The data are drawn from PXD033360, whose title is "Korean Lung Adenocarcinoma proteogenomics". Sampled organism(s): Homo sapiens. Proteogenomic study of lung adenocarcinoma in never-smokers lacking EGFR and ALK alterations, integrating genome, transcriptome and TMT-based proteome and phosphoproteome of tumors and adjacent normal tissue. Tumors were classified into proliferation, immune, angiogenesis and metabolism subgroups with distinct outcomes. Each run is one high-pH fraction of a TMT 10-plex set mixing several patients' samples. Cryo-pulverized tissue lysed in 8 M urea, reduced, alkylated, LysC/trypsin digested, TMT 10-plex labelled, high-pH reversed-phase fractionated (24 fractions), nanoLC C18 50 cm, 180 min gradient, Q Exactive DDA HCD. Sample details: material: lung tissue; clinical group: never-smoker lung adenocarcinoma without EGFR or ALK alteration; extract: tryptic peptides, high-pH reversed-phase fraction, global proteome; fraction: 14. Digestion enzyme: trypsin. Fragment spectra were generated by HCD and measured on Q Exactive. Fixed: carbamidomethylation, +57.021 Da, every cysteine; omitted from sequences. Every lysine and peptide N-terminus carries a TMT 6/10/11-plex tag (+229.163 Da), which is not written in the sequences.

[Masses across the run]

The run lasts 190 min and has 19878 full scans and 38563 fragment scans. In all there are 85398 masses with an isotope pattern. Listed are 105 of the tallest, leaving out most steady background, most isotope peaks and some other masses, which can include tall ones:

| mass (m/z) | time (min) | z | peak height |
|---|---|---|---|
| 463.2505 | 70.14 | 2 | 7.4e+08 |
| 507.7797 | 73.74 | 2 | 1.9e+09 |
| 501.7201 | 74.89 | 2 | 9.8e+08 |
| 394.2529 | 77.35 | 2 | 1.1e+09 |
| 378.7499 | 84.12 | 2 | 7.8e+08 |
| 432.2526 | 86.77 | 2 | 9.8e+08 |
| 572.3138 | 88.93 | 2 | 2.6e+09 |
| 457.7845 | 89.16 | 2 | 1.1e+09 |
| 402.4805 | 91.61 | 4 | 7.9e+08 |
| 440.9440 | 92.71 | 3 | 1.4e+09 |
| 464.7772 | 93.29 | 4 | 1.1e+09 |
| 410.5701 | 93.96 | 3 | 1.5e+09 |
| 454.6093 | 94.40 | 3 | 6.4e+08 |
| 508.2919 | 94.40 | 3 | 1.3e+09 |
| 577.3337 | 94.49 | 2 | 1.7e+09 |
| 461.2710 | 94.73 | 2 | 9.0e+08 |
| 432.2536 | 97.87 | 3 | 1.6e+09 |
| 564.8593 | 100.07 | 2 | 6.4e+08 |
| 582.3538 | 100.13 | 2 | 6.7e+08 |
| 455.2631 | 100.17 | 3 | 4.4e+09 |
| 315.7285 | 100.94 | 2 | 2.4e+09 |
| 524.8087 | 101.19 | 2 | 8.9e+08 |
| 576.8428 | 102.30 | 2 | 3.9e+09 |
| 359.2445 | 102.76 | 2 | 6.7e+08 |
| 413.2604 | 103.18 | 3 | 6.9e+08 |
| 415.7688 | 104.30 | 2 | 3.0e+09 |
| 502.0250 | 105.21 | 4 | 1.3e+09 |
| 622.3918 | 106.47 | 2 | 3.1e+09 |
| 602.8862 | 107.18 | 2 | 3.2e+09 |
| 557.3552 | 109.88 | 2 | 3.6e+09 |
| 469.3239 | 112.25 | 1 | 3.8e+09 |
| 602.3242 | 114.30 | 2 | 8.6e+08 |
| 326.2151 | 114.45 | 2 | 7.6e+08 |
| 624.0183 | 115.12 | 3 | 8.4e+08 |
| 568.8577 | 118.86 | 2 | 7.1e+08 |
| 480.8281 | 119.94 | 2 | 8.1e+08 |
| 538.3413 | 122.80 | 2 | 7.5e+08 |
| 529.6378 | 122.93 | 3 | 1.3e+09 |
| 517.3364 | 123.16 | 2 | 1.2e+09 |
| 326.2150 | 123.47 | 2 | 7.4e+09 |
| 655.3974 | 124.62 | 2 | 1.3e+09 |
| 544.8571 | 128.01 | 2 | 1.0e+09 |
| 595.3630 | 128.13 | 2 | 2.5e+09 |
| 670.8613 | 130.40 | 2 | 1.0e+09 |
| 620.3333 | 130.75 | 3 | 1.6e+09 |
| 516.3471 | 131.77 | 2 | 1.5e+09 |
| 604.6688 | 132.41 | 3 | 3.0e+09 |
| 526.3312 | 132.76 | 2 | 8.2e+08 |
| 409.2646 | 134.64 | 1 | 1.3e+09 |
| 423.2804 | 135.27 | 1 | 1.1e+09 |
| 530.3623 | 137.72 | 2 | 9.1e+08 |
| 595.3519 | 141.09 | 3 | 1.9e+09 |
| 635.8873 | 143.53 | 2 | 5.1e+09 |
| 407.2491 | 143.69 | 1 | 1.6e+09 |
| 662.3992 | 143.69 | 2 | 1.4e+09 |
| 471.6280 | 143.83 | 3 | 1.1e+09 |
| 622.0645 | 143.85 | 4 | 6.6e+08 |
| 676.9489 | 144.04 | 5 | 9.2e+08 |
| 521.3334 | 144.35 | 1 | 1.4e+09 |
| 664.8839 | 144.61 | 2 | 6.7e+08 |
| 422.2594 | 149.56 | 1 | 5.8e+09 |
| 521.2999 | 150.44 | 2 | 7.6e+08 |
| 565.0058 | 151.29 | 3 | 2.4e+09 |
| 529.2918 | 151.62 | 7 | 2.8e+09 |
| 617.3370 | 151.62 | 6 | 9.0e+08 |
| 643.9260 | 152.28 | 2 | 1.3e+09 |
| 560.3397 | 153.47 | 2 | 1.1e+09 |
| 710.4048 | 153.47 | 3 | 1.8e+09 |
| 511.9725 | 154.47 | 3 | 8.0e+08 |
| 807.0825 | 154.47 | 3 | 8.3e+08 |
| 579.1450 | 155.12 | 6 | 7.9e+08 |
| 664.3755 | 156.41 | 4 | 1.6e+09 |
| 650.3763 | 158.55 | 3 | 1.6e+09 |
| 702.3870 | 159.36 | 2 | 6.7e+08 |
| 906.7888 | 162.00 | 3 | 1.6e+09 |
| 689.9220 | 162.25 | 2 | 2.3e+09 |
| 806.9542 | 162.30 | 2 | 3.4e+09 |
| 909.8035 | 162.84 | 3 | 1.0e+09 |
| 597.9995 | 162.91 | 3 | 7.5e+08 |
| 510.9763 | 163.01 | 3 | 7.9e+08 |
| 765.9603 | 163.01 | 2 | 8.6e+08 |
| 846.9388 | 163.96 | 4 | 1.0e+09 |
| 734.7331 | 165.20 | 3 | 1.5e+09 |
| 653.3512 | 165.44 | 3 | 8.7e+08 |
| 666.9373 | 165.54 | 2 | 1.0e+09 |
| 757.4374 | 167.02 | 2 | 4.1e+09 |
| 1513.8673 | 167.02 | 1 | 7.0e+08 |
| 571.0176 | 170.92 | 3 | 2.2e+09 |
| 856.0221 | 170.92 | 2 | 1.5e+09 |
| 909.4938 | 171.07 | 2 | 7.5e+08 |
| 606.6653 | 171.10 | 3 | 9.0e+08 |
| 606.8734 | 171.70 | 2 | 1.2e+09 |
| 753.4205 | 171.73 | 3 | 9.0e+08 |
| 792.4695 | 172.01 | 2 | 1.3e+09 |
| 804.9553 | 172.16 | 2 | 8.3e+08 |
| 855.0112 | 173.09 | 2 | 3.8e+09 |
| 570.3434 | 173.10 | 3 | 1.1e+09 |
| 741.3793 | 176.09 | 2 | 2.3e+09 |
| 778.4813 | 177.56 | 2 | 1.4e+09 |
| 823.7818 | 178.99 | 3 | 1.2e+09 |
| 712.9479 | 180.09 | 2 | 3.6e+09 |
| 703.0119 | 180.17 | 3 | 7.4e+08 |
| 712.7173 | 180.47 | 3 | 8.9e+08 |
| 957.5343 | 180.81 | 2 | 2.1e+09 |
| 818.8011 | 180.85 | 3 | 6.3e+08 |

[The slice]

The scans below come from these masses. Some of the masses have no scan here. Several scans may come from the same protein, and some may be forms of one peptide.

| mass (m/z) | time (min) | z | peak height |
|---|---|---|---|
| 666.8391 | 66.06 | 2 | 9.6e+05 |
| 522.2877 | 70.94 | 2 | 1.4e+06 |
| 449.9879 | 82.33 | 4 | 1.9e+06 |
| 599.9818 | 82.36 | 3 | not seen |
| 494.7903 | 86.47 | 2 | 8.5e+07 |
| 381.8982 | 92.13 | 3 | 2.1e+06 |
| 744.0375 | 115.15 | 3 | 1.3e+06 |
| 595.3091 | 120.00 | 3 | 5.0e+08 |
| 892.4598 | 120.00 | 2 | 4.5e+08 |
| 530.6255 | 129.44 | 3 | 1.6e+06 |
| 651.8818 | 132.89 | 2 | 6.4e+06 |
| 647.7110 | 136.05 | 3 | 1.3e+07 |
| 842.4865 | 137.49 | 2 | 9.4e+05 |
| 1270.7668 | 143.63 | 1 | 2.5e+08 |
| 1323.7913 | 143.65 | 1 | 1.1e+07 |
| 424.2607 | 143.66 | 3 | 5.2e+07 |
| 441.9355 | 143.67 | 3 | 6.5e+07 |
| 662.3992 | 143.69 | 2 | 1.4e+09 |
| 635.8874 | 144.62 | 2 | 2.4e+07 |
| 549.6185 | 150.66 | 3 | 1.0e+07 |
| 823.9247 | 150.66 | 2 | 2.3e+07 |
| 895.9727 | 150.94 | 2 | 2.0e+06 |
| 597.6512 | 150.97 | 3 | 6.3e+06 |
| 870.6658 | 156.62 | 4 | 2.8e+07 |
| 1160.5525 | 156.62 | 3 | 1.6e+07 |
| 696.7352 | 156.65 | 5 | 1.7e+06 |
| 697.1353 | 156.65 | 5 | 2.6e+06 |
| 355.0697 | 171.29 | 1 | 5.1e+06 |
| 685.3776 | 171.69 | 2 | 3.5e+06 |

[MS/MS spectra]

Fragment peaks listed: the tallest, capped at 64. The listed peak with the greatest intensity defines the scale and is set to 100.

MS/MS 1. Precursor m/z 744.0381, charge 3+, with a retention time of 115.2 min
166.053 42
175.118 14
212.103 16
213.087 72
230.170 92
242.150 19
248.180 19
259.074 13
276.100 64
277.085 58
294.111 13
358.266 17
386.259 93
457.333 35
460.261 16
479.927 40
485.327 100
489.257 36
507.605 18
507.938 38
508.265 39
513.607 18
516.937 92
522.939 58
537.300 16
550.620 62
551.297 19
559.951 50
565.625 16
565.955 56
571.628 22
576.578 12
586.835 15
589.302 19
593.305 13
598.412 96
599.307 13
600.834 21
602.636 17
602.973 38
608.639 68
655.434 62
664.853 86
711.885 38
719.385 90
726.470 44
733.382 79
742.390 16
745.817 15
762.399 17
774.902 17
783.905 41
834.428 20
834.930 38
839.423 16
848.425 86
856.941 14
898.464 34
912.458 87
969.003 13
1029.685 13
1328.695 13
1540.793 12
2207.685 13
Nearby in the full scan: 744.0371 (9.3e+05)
First choice: TEELNREVAGHTEQLQM[Oxidation] (prob. 0.99)
Protein: Keratin, type I cytoskeletal 19 (KRT19, P08727) (or a close relative)
Peaks accounted for:
166.053: y1
294.111: y2
460.261: b2
589.302: b3
1328.695: b10
664.853: b10^2+
733.382: b11^2+
783.905: b12^2+
848.425: b13^2+
912.458: b14^2+
969.003: b15^2+
276.100: y2-H2O
277.085: y2-NH3
774.902: b12-H2O^2+
839.423: b13-H2O^2+
230.170: cleaved tag

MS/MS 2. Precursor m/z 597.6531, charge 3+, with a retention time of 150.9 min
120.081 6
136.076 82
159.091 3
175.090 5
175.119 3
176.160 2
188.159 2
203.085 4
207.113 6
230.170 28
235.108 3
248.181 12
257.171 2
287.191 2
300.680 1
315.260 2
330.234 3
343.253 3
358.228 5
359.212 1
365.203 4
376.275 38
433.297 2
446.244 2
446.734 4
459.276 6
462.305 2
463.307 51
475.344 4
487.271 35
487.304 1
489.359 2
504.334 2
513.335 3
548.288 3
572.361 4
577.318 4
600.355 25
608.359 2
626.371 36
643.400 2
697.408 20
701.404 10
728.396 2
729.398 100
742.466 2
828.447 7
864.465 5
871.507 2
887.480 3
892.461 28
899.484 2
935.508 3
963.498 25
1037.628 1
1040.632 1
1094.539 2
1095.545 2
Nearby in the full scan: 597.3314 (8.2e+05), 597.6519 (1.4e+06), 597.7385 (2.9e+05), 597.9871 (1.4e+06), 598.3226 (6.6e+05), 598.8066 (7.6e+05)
First choice: GAEIEYAMAYSK (prob. 0.99)
Protein: Myeloid-derived growth factor (MYDGF, Q969H8)
Peaks accounted for:
376.275: y1
463.307: y2
626.371: y3
697.408: y4
828.447: y5
899.484: y6
287.191: b1
358.228: b2
487.271: b3
600.355: b4
729.398: b5
892.461: b6
963.498: b7
1094.539: b8
608.359: y3-H2O
330.234: a2
459.276: a3
572.361: a4
701.404: a5
864.465: a6
935.508: a7
175.090: internal AM-CO
203.085: internal AM
207.113: internal YA-CO
235.108: internal YA
136.076: immonium Y
230.170: cleaved tag
1095.545: b8 isotope

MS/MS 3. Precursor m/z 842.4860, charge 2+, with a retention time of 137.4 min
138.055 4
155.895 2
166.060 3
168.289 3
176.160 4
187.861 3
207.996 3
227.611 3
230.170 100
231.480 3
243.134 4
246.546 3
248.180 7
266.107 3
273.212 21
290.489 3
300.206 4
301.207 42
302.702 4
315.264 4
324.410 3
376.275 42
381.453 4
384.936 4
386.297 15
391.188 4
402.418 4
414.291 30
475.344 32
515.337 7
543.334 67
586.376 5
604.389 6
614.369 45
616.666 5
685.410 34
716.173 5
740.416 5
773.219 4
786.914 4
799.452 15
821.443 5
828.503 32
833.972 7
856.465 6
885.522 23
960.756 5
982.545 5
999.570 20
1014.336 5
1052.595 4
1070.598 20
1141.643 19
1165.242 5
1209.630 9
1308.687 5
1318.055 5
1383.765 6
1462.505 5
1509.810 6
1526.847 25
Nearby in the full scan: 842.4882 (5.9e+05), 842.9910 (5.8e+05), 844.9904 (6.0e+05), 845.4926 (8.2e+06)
First choice: ALEAANGE[Dehydrated]LEVK (prob. 0.80) / ALEAANGELE[Dehydrated]VK (prob. 0.05)
Protein: Keratin, type I cytoskeletal 19 (KRT19, P08727) (or a close relative)
Peaks accounted for (best match):
376.275: y1
475.344: y2
604.389: y3
828.503: y5
885.522: y6
999.570: y7
1070.598: y8
1141.643: y9
1383.765: y11
301.207: b1
414.291: b2
543.334: b3
614.369: b4
685.410: b5
799.452: b6
856.465: b7
1209.630: b10
1308.687: b11
586.376: y3-H2O
982.545: y7-NH3
1052.595: y8-H2O
273.212: a1
386.297: a2
515.337: a3
833.972: precursor-NH3^2+
243.134: internal LE
230.170: cleaved tag

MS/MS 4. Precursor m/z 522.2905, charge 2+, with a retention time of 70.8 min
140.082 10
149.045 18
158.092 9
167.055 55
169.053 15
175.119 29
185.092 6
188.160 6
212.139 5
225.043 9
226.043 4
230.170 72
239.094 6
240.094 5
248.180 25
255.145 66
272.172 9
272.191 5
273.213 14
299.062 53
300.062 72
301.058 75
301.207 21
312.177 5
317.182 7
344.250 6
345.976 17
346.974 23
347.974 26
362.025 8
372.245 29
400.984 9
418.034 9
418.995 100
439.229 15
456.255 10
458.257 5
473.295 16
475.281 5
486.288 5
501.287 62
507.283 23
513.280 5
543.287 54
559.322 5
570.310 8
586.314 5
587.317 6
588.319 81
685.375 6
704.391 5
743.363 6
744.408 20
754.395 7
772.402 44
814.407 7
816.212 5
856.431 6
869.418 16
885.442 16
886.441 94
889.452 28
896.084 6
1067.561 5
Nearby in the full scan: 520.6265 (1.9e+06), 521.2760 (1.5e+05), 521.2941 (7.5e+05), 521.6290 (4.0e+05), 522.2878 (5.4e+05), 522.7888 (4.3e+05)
First choice: AAESPSPR (prob. 0.90)
Protein: Uncharacterized protein KIAA1671 (KIAA1671, Q9BY89)
Peaks accounted for:
175.119: y1
272.172: y2
456.255: y4
543.287: y5
743.363: y7
301.207: b1
372.245: b2
501.287: b3
588.319: b4
685.375: b5
772.402: b6
158.092: y1-NH3
255.145: y2-NH3
439.229: y4-NH3
570.310: b4-H2O
754.395: b6-H2O
273.213: a1
344.250: a2
473.295: a3
744.408: a6
513.280: precursor-H2O^2+
230.170: cleaved tag

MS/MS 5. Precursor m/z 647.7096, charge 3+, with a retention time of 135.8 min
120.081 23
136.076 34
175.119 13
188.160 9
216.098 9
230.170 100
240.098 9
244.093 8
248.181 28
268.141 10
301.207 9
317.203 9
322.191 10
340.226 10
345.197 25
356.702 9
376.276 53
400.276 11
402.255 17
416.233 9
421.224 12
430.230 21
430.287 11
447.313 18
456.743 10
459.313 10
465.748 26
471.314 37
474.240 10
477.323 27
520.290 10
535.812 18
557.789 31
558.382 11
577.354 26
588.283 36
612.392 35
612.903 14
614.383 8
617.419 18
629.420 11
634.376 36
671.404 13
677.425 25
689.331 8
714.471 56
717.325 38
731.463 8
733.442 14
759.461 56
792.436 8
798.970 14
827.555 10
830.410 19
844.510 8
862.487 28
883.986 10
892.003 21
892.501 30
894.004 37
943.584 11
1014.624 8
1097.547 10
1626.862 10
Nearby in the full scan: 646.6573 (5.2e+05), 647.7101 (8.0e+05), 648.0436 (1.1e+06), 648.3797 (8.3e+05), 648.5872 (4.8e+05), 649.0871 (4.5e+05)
First choice: DQDEIQRLPGLAK (prob. 0.99)
Protein: Lysosomal protective protein (CTSA, P10619)
Peaks accounted for:
376.276: y1
447.313: y2
617.419: y4
714.471: y5
827.555: y6
612.903: y9^2+
677.425: y10^2+
798.970: y12^2+
345.197: b1
588.283: b3
717.325: b4
830.410: b5
557.789: b7^2+
430.287: y2-NH3
1097.547: b7-NH3
317.203: a1
689.331: a4
230.170: cleaved tag

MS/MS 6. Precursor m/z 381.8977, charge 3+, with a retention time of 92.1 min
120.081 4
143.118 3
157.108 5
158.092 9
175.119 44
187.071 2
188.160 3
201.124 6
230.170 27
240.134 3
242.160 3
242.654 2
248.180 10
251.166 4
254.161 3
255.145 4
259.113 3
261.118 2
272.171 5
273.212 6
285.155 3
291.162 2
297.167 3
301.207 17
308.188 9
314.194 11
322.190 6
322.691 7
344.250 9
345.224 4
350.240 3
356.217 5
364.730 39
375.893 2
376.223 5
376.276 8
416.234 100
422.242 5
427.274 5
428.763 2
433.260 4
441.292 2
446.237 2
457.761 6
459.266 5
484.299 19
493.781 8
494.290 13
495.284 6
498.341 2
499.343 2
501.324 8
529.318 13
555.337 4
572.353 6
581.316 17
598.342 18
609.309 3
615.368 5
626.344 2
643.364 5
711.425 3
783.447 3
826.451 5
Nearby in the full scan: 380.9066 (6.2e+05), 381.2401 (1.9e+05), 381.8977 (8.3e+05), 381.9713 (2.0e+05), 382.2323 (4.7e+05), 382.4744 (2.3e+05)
First choice: ADINGLRR (prob. 0.85) / ADLNGLRR (prob. 0.10)
Protein: Keratin, type I cytoskeletal 19 (KRT19, P08727) (or a close relative)
Peaks accounted for (best match):
175.119: y1
501.324: y4
251.166: y4^2+
615.368: y5
308.188: y5^2+
364.730: y6^2+
422.242: y7^2+
301.207: b1
416.234: b2
529.318: b3
643.364: b4
157.108: y1-H2O
158.092: y1-NH3
314.194: y2-NH3
427.274: y3-NH3
484.299: y4-NH3
242.654: y4-NH3^2+
598.342: y5-NH3
711.425: y6-NH3
356.217: y6-NH3^2+
826.451: y7-NH3
273.212: a1
375.893: precursor-H2O^3+
376.223: precursor-NH3^3+
285.155: internal ING
230.170: cleaved tag

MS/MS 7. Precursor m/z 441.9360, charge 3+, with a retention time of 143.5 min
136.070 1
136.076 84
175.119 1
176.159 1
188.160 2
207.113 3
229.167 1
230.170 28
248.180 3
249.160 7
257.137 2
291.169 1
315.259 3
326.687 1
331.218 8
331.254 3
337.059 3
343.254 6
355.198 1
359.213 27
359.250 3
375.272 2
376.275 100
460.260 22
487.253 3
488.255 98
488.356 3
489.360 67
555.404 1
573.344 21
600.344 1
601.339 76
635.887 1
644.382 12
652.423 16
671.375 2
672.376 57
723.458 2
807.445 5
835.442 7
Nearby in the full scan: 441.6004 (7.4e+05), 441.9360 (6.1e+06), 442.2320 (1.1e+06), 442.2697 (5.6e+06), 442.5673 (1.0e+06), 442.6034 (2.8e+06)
First choice: EELAYLK (prob. 0.99)
Protein: Keratin, type I cytoskeletal 19 (KRT19, P08727) (or a close relative)
Peaks accounted for:
376.275: y1
489.360: y2
652.423: y3
723.458: y4
359.213: b1
488.255: b2
601.339: b3
672.376: b4
835.442: b5
359.250: y1-NH3
331.218: a1
460.260: a2
573.344: a3
644.382: a4
807.445: a5
136.076: immonium Y
230.170: cleaved tag

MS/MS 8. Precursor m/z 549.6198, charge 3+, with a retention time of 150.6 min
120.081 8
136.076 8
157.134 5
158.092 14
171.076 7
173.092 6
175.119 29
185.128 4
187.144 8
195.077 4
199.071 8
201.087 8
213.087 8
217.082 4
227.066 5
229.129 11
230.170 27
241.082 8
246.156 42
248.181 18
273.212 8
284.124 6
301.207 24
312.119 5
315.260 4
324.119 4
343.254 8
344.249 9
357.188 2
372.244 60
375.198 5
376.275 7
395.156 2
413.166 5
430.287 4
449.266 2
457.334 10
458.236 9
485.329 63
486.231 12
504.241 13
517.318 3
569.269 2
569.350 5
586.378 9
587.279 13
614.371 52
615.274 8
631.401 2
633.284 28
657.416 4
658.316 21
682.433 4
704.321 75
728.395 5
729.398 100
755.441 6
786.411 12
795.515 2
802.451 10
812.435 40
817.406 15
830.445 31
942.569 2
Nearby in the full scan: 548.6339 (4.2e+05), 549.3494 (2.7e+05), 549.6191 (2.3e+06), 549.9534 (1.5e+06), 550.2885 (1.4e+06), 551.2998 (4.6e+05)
First choice: AALEDTLAET[Formyl]EAR (prob. 0.90)
Protein: Keratin, type I cytoskeletal 19 (KRT19, P08727) (or a close relative)
Peaks accounted for:
175.119: y1
246.156: y2
375.198: y3
504.241: y4
633.284: y5
704.321: y6
817.406: y7
301.207: b1
372.244: b2
485.329: b3
614.371: b4
729.398: b5
830.445: b6
158.092: y1-NH3
229.129: y2-NH3
357.188: y3-H2O
486.231: y4-H2O
615.274: y5-H2O
812.435: b6-H2O
273.212: a1
344.249: a2
457.334: a3
586.378: a4
802.451: a6
157.134: internal AL-CO
173.092: internal AE-CO
185.128: internal AL
199.071: internal DT-H2O
201.087: internal AE
217.082: internal DT
230.170: cleaved tag

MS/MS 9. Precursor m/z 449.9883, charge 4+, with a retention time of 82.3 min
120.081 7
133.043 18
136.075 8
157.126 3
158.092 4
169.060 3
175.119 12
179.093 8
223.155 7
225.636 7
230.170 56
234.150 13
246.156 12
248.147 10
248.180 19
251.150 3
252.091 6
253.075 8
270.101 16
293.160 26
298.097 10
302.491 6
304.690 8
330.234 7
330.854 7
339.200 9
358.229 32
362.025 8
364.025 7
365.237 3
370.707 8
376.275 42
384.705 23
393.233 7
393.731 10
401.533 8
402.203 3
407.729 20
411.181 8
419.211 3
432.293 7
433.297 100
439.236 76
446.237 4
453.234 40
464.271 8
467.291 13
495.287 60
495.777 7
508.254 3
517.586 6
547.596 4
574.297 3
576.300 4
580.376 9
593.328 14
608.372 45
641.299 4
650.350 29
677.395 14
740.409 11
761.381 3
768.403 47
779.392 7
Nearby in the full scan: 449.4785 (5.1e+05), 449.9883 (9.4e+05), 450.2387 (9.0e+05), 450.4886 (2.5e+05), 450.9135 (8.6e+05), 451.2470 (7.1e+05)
First choice: QHICHIEGCGK (prob. 0.99)
Protein: Transcription factor Sp4 (SP4, Q02446)
Peaks accounted for:
376.275: y1
433.297: y2
593.328: y3
650.350: y4
779.392: y5
358.229: b1
495.287: b2
248.147: b2^2+
608.372: b3
304.690: b3^2+
768.403: b4
384.705: b4^2+
453.234: b5^2+
302.491: b5^3+
574.297: b7^2+
402.203: b8^3+
576.300: y3-NH3
761.381: y5-H2O
330.234: a1
467.291: a2
580.376: a3
740.409: a4
223.155: internal HI-CO
251.150: internal HI
270.101: internal CH-CO
298.097: internal CH
411.181: internal HIC
133.043: immonium C(cam)
230.170: cleaved tag

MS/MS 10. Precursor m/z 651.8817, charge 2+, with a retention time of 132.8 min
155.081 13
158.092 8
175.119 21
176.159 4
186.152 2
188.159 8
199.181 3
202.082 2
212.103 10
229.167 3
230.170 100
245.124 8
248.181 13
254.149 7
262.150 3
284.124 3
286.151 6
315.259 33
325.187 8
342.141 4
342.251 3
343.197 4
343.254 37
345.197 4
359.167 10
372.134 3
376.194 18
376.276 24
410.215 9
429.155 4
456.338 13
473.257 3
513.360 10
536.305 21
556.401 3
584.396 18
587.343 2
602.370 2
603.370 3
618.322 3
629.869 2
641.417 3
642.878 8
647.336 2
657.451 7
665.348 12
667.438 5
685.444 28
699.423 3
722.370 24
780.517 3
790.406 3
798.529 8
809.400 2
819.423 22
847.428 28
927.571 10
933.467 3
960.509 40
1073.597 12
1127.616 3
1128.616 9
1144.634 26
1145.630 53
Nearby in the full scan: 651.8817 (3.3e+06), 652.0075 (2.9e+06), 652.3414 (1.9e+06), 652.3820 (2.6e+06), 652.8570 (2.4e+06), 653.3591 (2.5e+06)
First choice: ILGATIENSR (prob. 0.99)
Protein: Keratin, type I cytoskeletal 19 (KRT19, P08727) (or a close relative)
Peaks accounted for:
175.119: y1
262.150: y2
376.194: y3
618.322: y5
790.406: y7
847.428: y8
960.509: y9
343.254: b1
456.338: b2
513.360: b3
584.396: b4
685.444: b5
798.529: b6
927.571: b7
158.092: y1-NH3
245.124: y2-NH3
359.167: y3-NH3
667.438: b5-H2O
780.517: b6-H2O
315.259: a1
556.401: a4
657.451: a5
642.878: precursor-H2O^2+
202.082: internal NS
343.197: internal LGAT
230.170: cleaved tag

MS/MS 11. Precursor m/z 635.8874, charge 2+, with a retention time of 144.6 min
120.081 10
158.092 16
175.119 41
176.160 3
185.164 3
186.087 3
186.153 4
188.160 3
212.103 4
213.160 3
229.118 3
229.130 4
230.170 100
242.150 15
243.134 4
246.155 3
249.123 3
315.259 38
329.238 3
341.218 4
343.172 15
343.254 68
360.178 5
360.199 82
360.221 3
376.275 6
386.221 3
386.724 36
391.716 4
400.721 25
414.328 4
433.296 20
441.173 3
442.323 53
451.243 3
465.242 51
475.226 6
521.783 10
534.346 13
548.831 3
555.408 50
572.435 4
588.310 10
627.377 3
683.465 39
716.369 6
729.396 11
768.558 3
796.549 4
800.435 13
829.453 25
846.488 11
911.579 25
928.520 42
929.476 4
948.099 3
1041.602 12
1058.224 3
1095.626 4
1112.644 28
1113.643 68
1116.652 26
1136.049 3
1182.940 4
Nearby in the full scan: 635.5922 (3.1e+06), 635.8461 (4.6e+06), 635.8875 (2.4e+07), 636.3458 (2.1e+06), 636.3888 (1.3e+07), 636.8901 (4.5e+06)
First choice: IVLQIDNAR (prob. 0.99)
Protein: Keratin, type I cytoskeletal 19 (KRT19, P08727) (or a close relative)
Peaks accounted for:
175.119: y1
246.155: y2
360.199: y3
475.226: y4
588.310: y5
716.369: y6
829.453: y7
928.520: y8
343.254: b1
442.323: b2
555.408: b3
683.465: b4
796.549: b5
911.579: b6
158.092: y1-NH3
229.130: y2-NH3
343.172: y3-NH3
315.259: a1
414.328: a2
768.558: a5
627.377: precursor-NH3^2+
185.164: internal VL-CO
186.087: internal NA
213.160: internal VL
229.118: internal ID
242.150: internal LQ
341.218: internal VLQ
230.170: cleaved tag

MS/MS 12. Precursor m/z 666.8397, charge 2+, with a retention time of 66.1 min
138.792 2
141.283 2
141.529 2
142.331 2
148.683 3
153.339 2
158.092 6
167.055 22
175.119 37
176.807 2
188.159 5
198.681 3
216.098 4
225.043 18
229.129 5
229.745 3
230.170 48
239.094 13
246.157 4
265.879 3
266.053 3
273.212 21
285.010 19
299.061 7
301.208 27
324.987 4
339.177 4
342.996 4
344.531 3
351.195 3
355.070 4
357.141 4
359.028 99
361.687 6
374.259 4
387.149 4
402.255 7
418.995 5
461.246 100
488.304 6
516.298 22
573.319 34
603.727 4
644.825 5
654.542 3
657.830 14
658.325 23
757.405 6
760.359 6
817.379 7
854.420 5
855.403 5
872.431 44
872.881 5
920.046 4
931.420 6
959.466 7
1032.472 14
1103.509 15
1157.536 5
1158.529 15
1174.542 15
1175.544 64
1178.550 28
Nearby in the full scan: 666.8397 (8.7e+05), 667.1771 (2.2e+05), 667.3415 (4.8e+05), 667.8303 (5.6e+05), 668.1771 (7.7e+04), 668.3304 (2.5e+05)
First choice: ATNGPSDSQAR (prob. 0.99)
Protein: Uncharacterized protein KIAA1671 (KIAA1671, Q9BY89)
Peaks accounted for:
175.119: y1
246.157: y2
461.246: y4
760.359: y7
817.379: y8
931.420: y9
1032.472: y10
301.208: b1
402.255: b2
516.298: b3
573.319: b4
757.405: b6
872.431: b7
959.466: b8
158.092: y1-NH3
229.129: y2-NH3
854.420: b7-H2O
855.403: b7-NH3
273.212: a1
374.259: a2
488.304: a3
657.830: precursor-H2O^2+
658.325: precursor-NH3^2+
216.098: internal TN
357.141: internal GPSD
387.149: internal PSDS
230.170: cleaved tag

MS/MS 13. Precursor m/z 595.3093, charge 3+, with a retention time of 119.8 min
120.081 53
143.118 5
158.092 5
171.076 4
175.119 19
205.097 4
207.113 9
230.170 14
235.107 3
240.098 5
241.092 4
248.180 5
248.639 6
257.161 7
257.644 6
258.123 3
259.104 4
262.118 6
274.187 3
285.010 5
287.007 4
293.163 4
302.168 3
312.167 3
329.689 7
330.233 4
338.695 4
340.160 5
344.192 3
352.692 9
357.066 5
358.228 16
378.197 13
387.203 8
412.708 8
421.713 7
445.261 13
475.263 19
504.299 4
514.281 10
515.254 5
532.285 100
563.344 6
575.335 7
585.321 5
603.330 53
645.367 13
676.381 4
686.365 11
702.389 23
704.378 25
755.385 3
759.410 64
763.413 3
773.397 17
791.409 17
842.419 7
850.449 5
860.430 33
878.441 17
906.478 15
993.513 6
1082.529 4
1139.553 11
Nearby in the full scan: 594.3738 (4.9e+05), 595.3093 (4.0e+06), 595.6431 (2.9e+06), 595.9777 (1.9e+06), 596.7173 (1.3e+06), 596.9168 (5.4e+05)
First choice: QSSATSSFGGLGGGSVR (prob. 0.99)
Protein: Keratin, type I cytoskeletal 19 (KRT19, P08727) (or a close relative)
Peaks accounted for:
175.119: y1
274.187: y2
475.263: y5
645.367: y7
702.389: y8
759.410: y9
906.478: y10
993.513: y11
358.228: b1
445.261: b2
603.330: b4
704.378: b5
791.409: b6
878.441: b7
1082.529: b9
1139.553: b10
158.092: y1-NH3
257.161: y2-NH3
344.192: y3-NH3
515.254: y6-NH3
514.281: b3-H2O
585.321: b4-H2O
686.365: b5-H2O
773.397: b6-H2O
860.430: b7-H2O
330.233: a1
504.299: a3
575.335: a4
676.381: a5
763.413: a6
850.449: a7
205.097: internal FG
207.113: internal SF-CO
235.107: internal SF
259.104: internal GGGS
262.118: internal FGG
120.081: immonium F
230.170: cleaved tag

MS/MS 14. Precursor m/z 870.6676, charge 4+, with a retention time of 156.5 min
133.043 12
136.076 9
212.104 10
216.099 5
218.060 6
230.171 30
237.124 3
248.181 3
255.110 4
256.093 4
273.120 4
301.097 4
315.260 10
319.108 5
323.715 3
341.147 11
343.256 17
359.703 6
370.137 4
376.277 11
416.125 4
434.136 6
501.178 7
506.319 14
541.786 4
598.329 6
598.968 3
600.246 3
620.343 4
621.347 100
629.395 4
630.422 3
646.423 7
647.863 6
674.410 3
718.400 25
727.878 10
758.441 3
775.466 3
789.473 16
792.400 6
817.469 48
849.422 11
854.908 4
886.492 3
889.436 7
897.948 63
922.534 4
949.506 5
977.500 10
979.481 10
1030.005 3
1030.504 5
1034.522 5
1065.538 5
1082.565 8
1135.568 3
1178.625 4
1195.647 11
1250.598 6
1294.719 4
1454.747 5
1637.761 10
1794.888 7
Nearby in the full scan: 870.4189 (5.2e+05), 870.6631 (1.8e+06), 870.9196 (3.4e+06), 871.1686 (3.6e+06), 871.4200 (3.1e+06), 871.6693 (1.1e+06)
First choice: IYDPVCGTDGNTYPNECVLCFENRK (prob. 0.99)
Protein: Serine protease inhibitor Kazal-type 1 (SPINK1, P00995)
Peaks accounted for:
376.277: y1
646.423: y3
323.715: y3^2+
775.466: y4
922.534: y5
1082.565: y6
541.786: y6^2+
1195.647: y7
598.329: y7^2+
1294.719: y8
647.863: y8^2+
1454.747: y9
727.878: y9^2+
792.400: y10^2+
849.422: y11^2+
1794.888: y12
897.948: y12^2+
598.968: y12^3+
979.481: y13^2+
1030.005: y14^2+
343.256: b1
506.319: b2
621.347: b3
718.400: b4
817.469: b5
977.500: b6
1034.522: b7
1135.568: b8
1250.598: b9
629.395: y3-NH3
758.441: y4-NH3
1065.538: y6-NH3
1178.625: y7-NH3
889.436: y12-NH3^2+
315.260: a1
789.473: a5
949.506: a6
212.104: internal PN
216.099: internal NT
218.060: internal CG
255.110: internal GNT-H2O
273.120: internal GNT
301.097: internal CGT-H2O
319.108: internal CGT
341.147: internal PNE
434.136: internal CGTD
501.178: internal PNEC
600.246: internal PNECV
133.043: immonium C(cam)
136.076: immonium Y
230.171: cleaved tag
1030.504: y14^2+ isotope

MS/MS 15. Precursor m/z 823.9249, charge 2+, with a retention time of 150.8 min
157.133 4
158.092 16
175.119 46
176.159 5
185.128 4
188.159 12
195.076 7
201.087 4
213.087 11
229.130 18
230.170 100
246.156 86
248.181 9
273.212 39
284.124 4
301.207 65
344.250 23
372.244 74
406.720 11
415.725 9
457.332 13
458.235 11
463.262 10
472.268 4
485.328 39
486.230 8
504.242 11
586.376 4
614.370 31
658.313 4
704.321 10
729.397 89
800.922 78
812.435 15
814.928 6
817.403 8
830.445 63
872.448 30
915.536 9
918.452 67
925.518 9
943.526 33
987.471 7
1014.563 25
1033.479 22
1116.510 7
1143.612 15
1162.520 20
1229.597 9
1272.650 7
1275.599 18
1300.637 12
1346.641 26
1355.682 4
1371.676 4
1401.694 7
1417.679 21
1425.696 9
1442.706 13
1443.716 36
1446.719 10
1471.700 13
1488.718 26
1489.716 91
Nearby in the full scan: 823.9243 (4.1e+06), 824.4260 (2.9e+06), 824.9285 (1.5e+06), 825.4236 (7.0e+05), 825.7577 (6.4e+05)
The same neutral mass as scan 8, at another charge and at about the same time. The peaks in common include scan 8's b4, b5, b6, y1, y2, y4, y6 and y7.
First choice: AALEDTLAET[Formyl]EAR (prob. 0.90)
Protein: Keratin, type I cytoskeletal 19 (KRT19, P08727) (or a close relative)
Peaks accounted for:
175.119: y1
246.156: y2
504.242: y4
704.321: y6
817.403: y7
918.452: y8
1033.479: y9
1162.520: y10
1275.599: y11
1346.641: y12
301.207: b1
372.244: b2
485.328: b3
614.370: b4
729.397: b5
830.445: b6
943.526: b7
1014.563: b8
1143.612: b9
1272.650: b10
1401.694: b11
158.092: y1-NH3
229.130: y2-NH3
486.230: y4-H2O
812.435: b6-H2O
925.518: b7-H2O
273.212: a1
344.250: a2
457.332: a3
586.376: a4
915.536: a7
157.133: internal AL-CO
185.128: internal AL
201.087: internal AE
230.170: cleaved tag

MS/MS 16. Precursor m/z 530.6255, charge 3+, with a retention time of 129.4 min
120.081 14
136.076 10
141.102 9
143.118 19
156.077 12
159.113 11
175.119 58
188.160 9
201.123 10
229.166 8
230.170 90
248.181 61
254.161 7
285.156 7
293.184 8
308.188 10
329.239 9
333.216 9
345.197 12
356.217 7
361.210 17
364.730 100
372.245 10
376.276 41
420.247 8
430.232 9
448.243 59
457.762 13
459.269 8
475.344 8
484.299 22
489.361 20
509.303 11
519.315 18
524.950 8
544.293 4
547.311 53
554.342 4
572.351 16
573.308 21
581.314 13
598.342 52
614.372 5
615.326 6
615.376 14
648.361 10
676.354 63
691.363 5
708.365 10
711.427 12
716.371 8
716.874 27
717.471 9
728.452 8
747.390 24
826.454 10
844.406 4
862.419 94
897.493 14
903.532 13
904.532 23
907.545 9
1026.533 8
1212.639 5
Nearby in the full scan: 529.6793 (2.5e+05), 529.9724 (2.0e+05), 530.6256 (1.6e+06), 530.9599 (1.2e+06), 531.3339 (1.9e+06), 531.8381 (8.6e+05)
Against scan 6, the neutral mass is about 446.18 Da heavier. Recurring here: that scan's y1, y5^2+ and y6^2+. Shifted by that mass: that scan's b1 to 747.390 (b5 here), b2 to 862.419 (b6 here).
First choice: MSVEADINGLRR (prob. 0.99)
Protein: Keratin, type I cytoskeletal 19 (KRT19, P08727) (or a close relative)
Peaks accounted for:
175.119: y1
308.188: y5^2+
728.452: y6
364.730: y6^2+
457.762: y8^2+
361.210: b1
448.243: b2
547.311: b3
676.354: b4
747.390: b5
862.419: b6
484.299: y4-NH3
598.342: y5-NH3
711.427: y6-NH3
356.217: y6-NH3^2+
826.454: y7-NH3
897.493: y8-NH3
1026.533: y9-NH3
1212.639: y11-NH3
430.232: b2-H2O
844.406: b6-H2O
333.216: a1
420.247: a2
519.315: a3
648.361: a4
524.950: precursor-NH3^3+
285.156: internal ING
230.170: cleaved tag

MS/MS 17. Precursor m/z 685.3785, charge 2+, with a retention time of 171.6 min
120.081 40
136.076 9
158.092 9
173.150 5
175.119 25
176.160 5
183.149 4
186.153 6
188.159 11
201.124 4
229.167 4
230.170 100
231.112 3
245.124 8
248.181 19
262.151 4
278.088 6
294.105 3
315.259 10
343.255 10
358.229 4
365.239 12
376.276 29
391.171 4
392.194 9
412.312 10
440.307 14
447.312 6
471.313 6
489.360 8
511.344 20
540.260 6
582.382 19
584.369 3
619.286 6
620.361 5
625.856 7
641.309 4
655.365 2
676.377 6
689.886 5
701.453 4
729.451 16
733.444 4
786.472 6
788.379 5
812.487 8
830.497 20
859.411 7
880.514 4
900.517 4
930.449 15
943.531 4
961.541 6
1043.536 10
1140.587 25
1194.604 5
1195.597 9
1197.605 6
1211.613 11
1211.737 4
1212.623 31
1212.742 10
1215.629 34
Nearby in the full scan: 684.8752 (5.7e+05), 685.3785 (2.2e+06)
First choice: PLAAFTMFSR (prob. 0.99)
Protein: Lysosomal protective protein (CTSA, P10619)
Peaks accounted for:
175.119: y1
262.151: y2
540.260: y4
641.309: y5
788.379: y6
859.411: y7
930.449: y8
1043.536: y9
440.307: b2
511.344: b3
582.382: b4
729.451: b5
830.497: b6
961.541: b7
158.092: y1-NH3
245.124: y2-NH3
392.194: y3-NH3
812.487: b6-H2O
943.531: b7-H2O
412.312: a2
701.453: a5
676.377: precursor-H2O^2+
120.081: immonium F
230.170: cleaved tag

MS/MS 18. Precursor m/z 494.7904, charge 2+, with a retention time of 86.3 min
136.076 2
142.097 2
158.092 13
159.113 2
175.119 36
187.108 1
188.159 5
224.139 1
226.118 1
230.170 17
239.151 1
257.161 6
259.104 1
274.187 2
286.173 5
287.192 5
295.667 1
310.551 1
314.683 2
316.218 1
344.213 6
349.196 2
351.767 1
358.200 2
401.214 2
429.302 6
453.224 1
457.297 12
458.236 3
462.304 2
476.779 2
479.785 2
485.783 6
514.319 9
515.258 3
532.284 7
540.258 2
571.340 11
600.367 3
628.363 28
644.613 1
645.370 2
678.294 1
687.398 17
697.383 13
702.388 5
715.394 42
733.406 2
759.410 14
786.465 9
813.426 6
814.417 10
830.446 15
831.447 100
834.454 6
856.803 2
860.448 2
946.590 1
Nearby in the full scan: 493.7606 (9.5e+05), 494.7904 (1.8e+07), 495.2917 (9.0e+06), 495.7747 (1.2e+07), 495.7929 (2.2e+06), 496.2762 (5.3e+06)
Relative to scan 13, the neutral mass is about 795.34 Da lighter. Shared peaks include that scan's y1, y2, y7 and y8. Moved by the same mass: that scan's b9 to 287.192 (b1 here), b10 to 344.213 (b2 here).
First choice: GGLGGGSVR (prob. 0.99)
Protein: Keratin, type I cytoskeletal 19 (KRT19, P08727) (or a close relative)
Peaks accounted for:
175.119: y1
274.187: y2
532.284: y6
645.370: y7
702.388: y8
287.192: b1
344.213: b2
457.297: b3
514.319: b4
571.340: b5
628.363: b6
715.394: b7
158.092: y1-NH3
257.161: y2-NH3
401.214: y4-NH3
458.236: y5-NH3
515.258: y6-NH3
697.383: b7-H2O
316.218: a2
429.302: a3
600.367: a6
687.398: a7
485.783: precursor-H2O^2+
159.113: internal SV-CO
187.108: internal SV
259.104: internal GGGS
230.170: cleaved tag

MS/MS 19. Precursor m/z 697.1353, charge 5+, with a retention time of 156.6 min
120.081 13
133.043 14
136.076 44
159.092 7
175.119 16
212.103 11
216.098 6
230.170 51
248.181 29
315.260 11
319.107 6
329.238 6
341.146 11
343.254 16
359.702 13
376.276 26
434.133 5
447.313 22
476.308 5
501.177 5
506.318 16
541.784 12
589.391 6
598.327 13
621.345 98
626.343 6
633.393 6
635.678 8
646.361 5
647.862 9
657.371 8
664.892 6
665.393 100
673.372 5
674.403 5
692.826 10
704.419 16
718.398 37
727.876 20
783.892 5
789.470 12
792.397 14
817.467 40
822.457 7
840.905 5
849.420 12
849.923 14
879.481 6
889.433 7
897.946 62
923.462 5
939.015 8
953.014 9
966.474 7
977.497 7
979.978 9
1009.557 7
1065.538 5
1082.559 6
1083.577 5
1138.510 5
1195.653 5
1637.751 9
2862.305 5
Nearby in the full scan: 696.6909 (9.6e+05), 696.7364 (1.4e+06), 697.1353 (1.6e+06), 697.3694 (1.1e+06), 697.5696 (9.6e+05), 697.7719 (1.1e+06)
First choice: IYDPVCGTDGNTYPNECVLCFENRK via the M+2 peak (prob. 0.95)
Protein: Serine protease inhibitor Kazal-type 1 (SPINK1, P00995)
Peaks accounted for:
376.276: y1
1082.559: y6
541.784: y6^2+
1195.653: y7
598.327: y7^2+
647.862: y8^2+
727.876: y9^2+
792.397: y10^2+
849.420: y11^2+
897.946: y12^2+
343.254: b1
506.318: b2
621.345: b3
718.398: b4
817.467: b5
977.497: b6
1065.538: y6-NH3
783.892: y10-NH3^2+
840.905: y11-NH3^2+
889.433: y12-NH3^2+
315.260: a1
789.470: a5
212.103: internal PN
216.098: internal NT
319.107: internal CGT
341.146: internal PNE
434.133: internal CGTD
501.177: internal PNEC
120.081: immonium F
133.043: immonium C(cam)
136.076: immonium Y
230.170: cleaved tag
849.923: y11^2+ isotope

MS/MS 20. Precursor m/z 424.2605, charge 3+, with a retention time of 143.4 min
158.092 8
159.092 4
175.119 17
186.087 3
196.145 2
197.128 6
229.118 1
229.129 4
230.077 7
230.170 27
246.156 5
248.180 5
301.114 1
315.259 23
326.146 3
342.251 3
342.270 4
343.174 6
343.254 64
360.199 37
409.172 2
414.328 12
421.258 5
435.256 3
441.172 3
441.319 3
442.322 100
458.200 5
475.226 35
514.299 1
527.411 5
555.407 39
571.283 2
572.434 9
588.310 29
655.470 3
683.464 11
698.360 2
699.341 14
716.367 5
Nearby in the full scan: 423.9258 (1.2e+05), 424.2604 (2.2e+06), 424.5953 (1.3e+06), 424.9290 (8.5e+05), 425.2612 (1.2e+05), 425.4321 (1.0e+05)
The same neutral mass as scan 11, in a different charge state. Shared peaks include scan 11's b3, b4, y1, y2, y3, y4, y5 and y6.
First choice: IVLQIDNAR (prob. 0.99)
Protein: Keratin, type I cytoskeletal 19 (KRT19, P08727) (or a close relative)
Peaks accounted for:
175.119: y1
246.156: y2
360.199: y3
475.226: y4
588.310: y5
716.367: y6
343.254: b1
442.322: b2
555.407: b3
683.464: b4
158.092: y1-NH3
229.129: y2-NH3
343.174: y3-NH3
458.200: y4-NH3
571.283: y5-NH3
698.360: y6-H2O
699.341: y6-NH3
315.259: a1
414.328: a2
527.411: a3
655.470: a4
186.087: internal NA
229.118: internal ID
230.077: internal DN
301.114: internal DNA
230.170: cleaved tag

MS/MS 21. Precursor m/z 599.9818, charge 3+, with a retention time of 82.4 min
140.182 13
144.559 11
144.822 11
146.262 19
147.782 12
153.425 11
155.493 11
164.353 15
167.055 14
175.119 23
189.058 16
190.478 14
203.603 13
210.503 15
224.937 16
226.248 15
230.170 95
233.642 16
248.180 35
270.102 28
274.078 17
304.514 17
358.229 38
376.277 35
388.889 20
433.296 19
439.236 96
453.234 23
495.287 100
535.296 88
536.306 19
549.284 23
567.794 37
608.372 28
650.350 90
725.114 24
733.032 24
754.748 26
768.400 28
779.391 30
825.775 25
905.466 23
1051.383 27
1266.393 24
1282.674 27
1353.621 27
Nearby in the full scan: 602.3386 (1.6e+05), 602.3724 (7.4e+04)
First choice: QHICHIEGCGK via the M+1 peak (prob. 0.99)
Protein: Transcription factor Sp4 (SP4, Q02446)
Peaks accounted for:
376.277: y1
433.296: y2
650.350: y4
779.391: y5
358.229: b1
495.287: b2
608.372: b3
768.400: b4
905.466: b5
453.234: b5^2+
230.170: cleaved tag

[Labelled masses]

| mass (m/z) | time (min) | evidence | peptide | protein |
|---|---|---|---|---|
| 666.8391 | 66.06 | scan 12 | ATNGPSDSQAR | KIAA1671 |
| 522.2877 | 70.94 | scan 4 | AAESPSPR | KIAA1671 |
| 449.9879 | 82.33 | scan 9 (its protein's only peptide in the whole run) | QHICHIEGCGK | SP4 (rests on one peptide) |
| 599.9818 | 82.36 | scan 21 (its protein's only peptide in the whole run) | QHICHIEGCGK via the M+1 peak | SP4 (rests on one peptide) |
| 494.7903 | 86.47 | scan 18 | GGLGGGSVR | KRT19 (or a close relative) |
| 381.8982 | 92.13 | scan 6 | ADINGLRR | KRT19 (or a close relative) |
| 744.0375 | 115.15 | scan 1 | TEELNREVAGHTEQLQM[Oxidation] | KRT19 (or a close relative) |
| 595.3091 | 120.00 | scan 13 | QSSATSSFGGLGGGSVR | KRT19 (or a close relative) |
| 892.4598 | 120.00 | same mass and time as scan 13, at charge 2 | QSSATSSFGGLGGGSVR | KRT19 (or a close relative) |
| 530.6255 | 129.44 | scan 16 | MSVEADINGLRR | KRT19 (or a close relative) |
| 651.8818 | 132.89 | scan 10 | ILGATIENSR | KRT19 (or a close relative) |
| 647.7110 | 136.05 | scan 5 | DQDEIQRLPGLAK | CTSA |
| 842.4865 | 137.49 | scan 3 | ALEAANGE[Dehydrated]LEVK (site uncertain) | KRT19 (or a close relative) |
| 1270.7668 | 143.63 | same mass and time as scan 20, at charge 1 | IVLQIDNAR | KRT19 (or a close relative) |
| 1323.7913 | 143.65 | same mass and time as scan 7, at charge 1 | EELAYLK | KRT19 (or a close relative) |
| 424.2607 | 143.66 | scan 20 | IVLQIDNAR | KRT19 (or a close relative) |
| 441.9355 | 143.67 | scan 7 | EELAYLK | KRT19 (or a close relative) |
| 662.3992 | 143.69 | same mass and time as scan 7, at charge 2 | EELAYLK | KRT19 (or a close relative) |
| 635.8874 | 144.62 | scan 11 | IVLQIDNAR | KRT19 (or a close relative) |
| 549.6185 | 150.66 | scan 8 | AALEDTLAET[Formyl]EAR | KRT19 (or a close relative) |
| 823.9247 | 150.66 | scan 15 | AALEDTLAET[Formyl]EAR | KRT19 (or a close relative) |
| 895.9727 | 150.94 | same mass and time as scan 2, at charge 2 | GAEIEYAMAYSK | MYDGF |
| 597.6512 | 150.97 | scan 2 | GAEIEYAMAYSK | MYDGF |
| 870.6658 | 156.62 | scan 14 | IYDPVCGTDGNTYPNECVLCFENRK | SPINK1 |
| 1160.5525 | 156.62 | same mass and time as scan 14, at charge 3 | IYDPVCGTDGNTYPNECVLCFENRK | SPINK1 |
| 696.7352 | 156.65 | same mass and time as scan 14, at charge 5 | IYDPVCGTDGNTYPNECVLCFENRK | SPINK1 |
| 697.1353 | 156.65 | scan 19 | IYDPVCGTDGNTYPNECVLCFENRK via the M+2 peak | SPINK1 |
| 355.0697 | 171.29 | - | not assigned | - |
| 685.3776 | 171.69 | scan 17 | PLAAFTMFSR | CTSA |

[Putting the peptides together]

- Scans 1, 3, 6, 7, 8, 10, 11, 13, 15, 16, 18 and 20: 10 peptides of Keratin, type I cytoskeletal 19 (KRT19, P08727). These scans cover residues 8-24, 100-111, 141-159, 177-188, 209-215, 275-291 and 318-330 of its 400 residues. 4 of the peptides could also come from a close relative.
- Scans 4 and 12: 2 peptides of Uncharacterized protein KIAA1671 (KIAA1671, Q9BY89). These scans cover residues 399-406 and 890-900 of its 1806 residues.
- Scans 5 and 17: 2 peptides of Lysosomal protective protein (CTSA, P10619). These scans cover residues 31-43 and 464-473 of its 480 residues.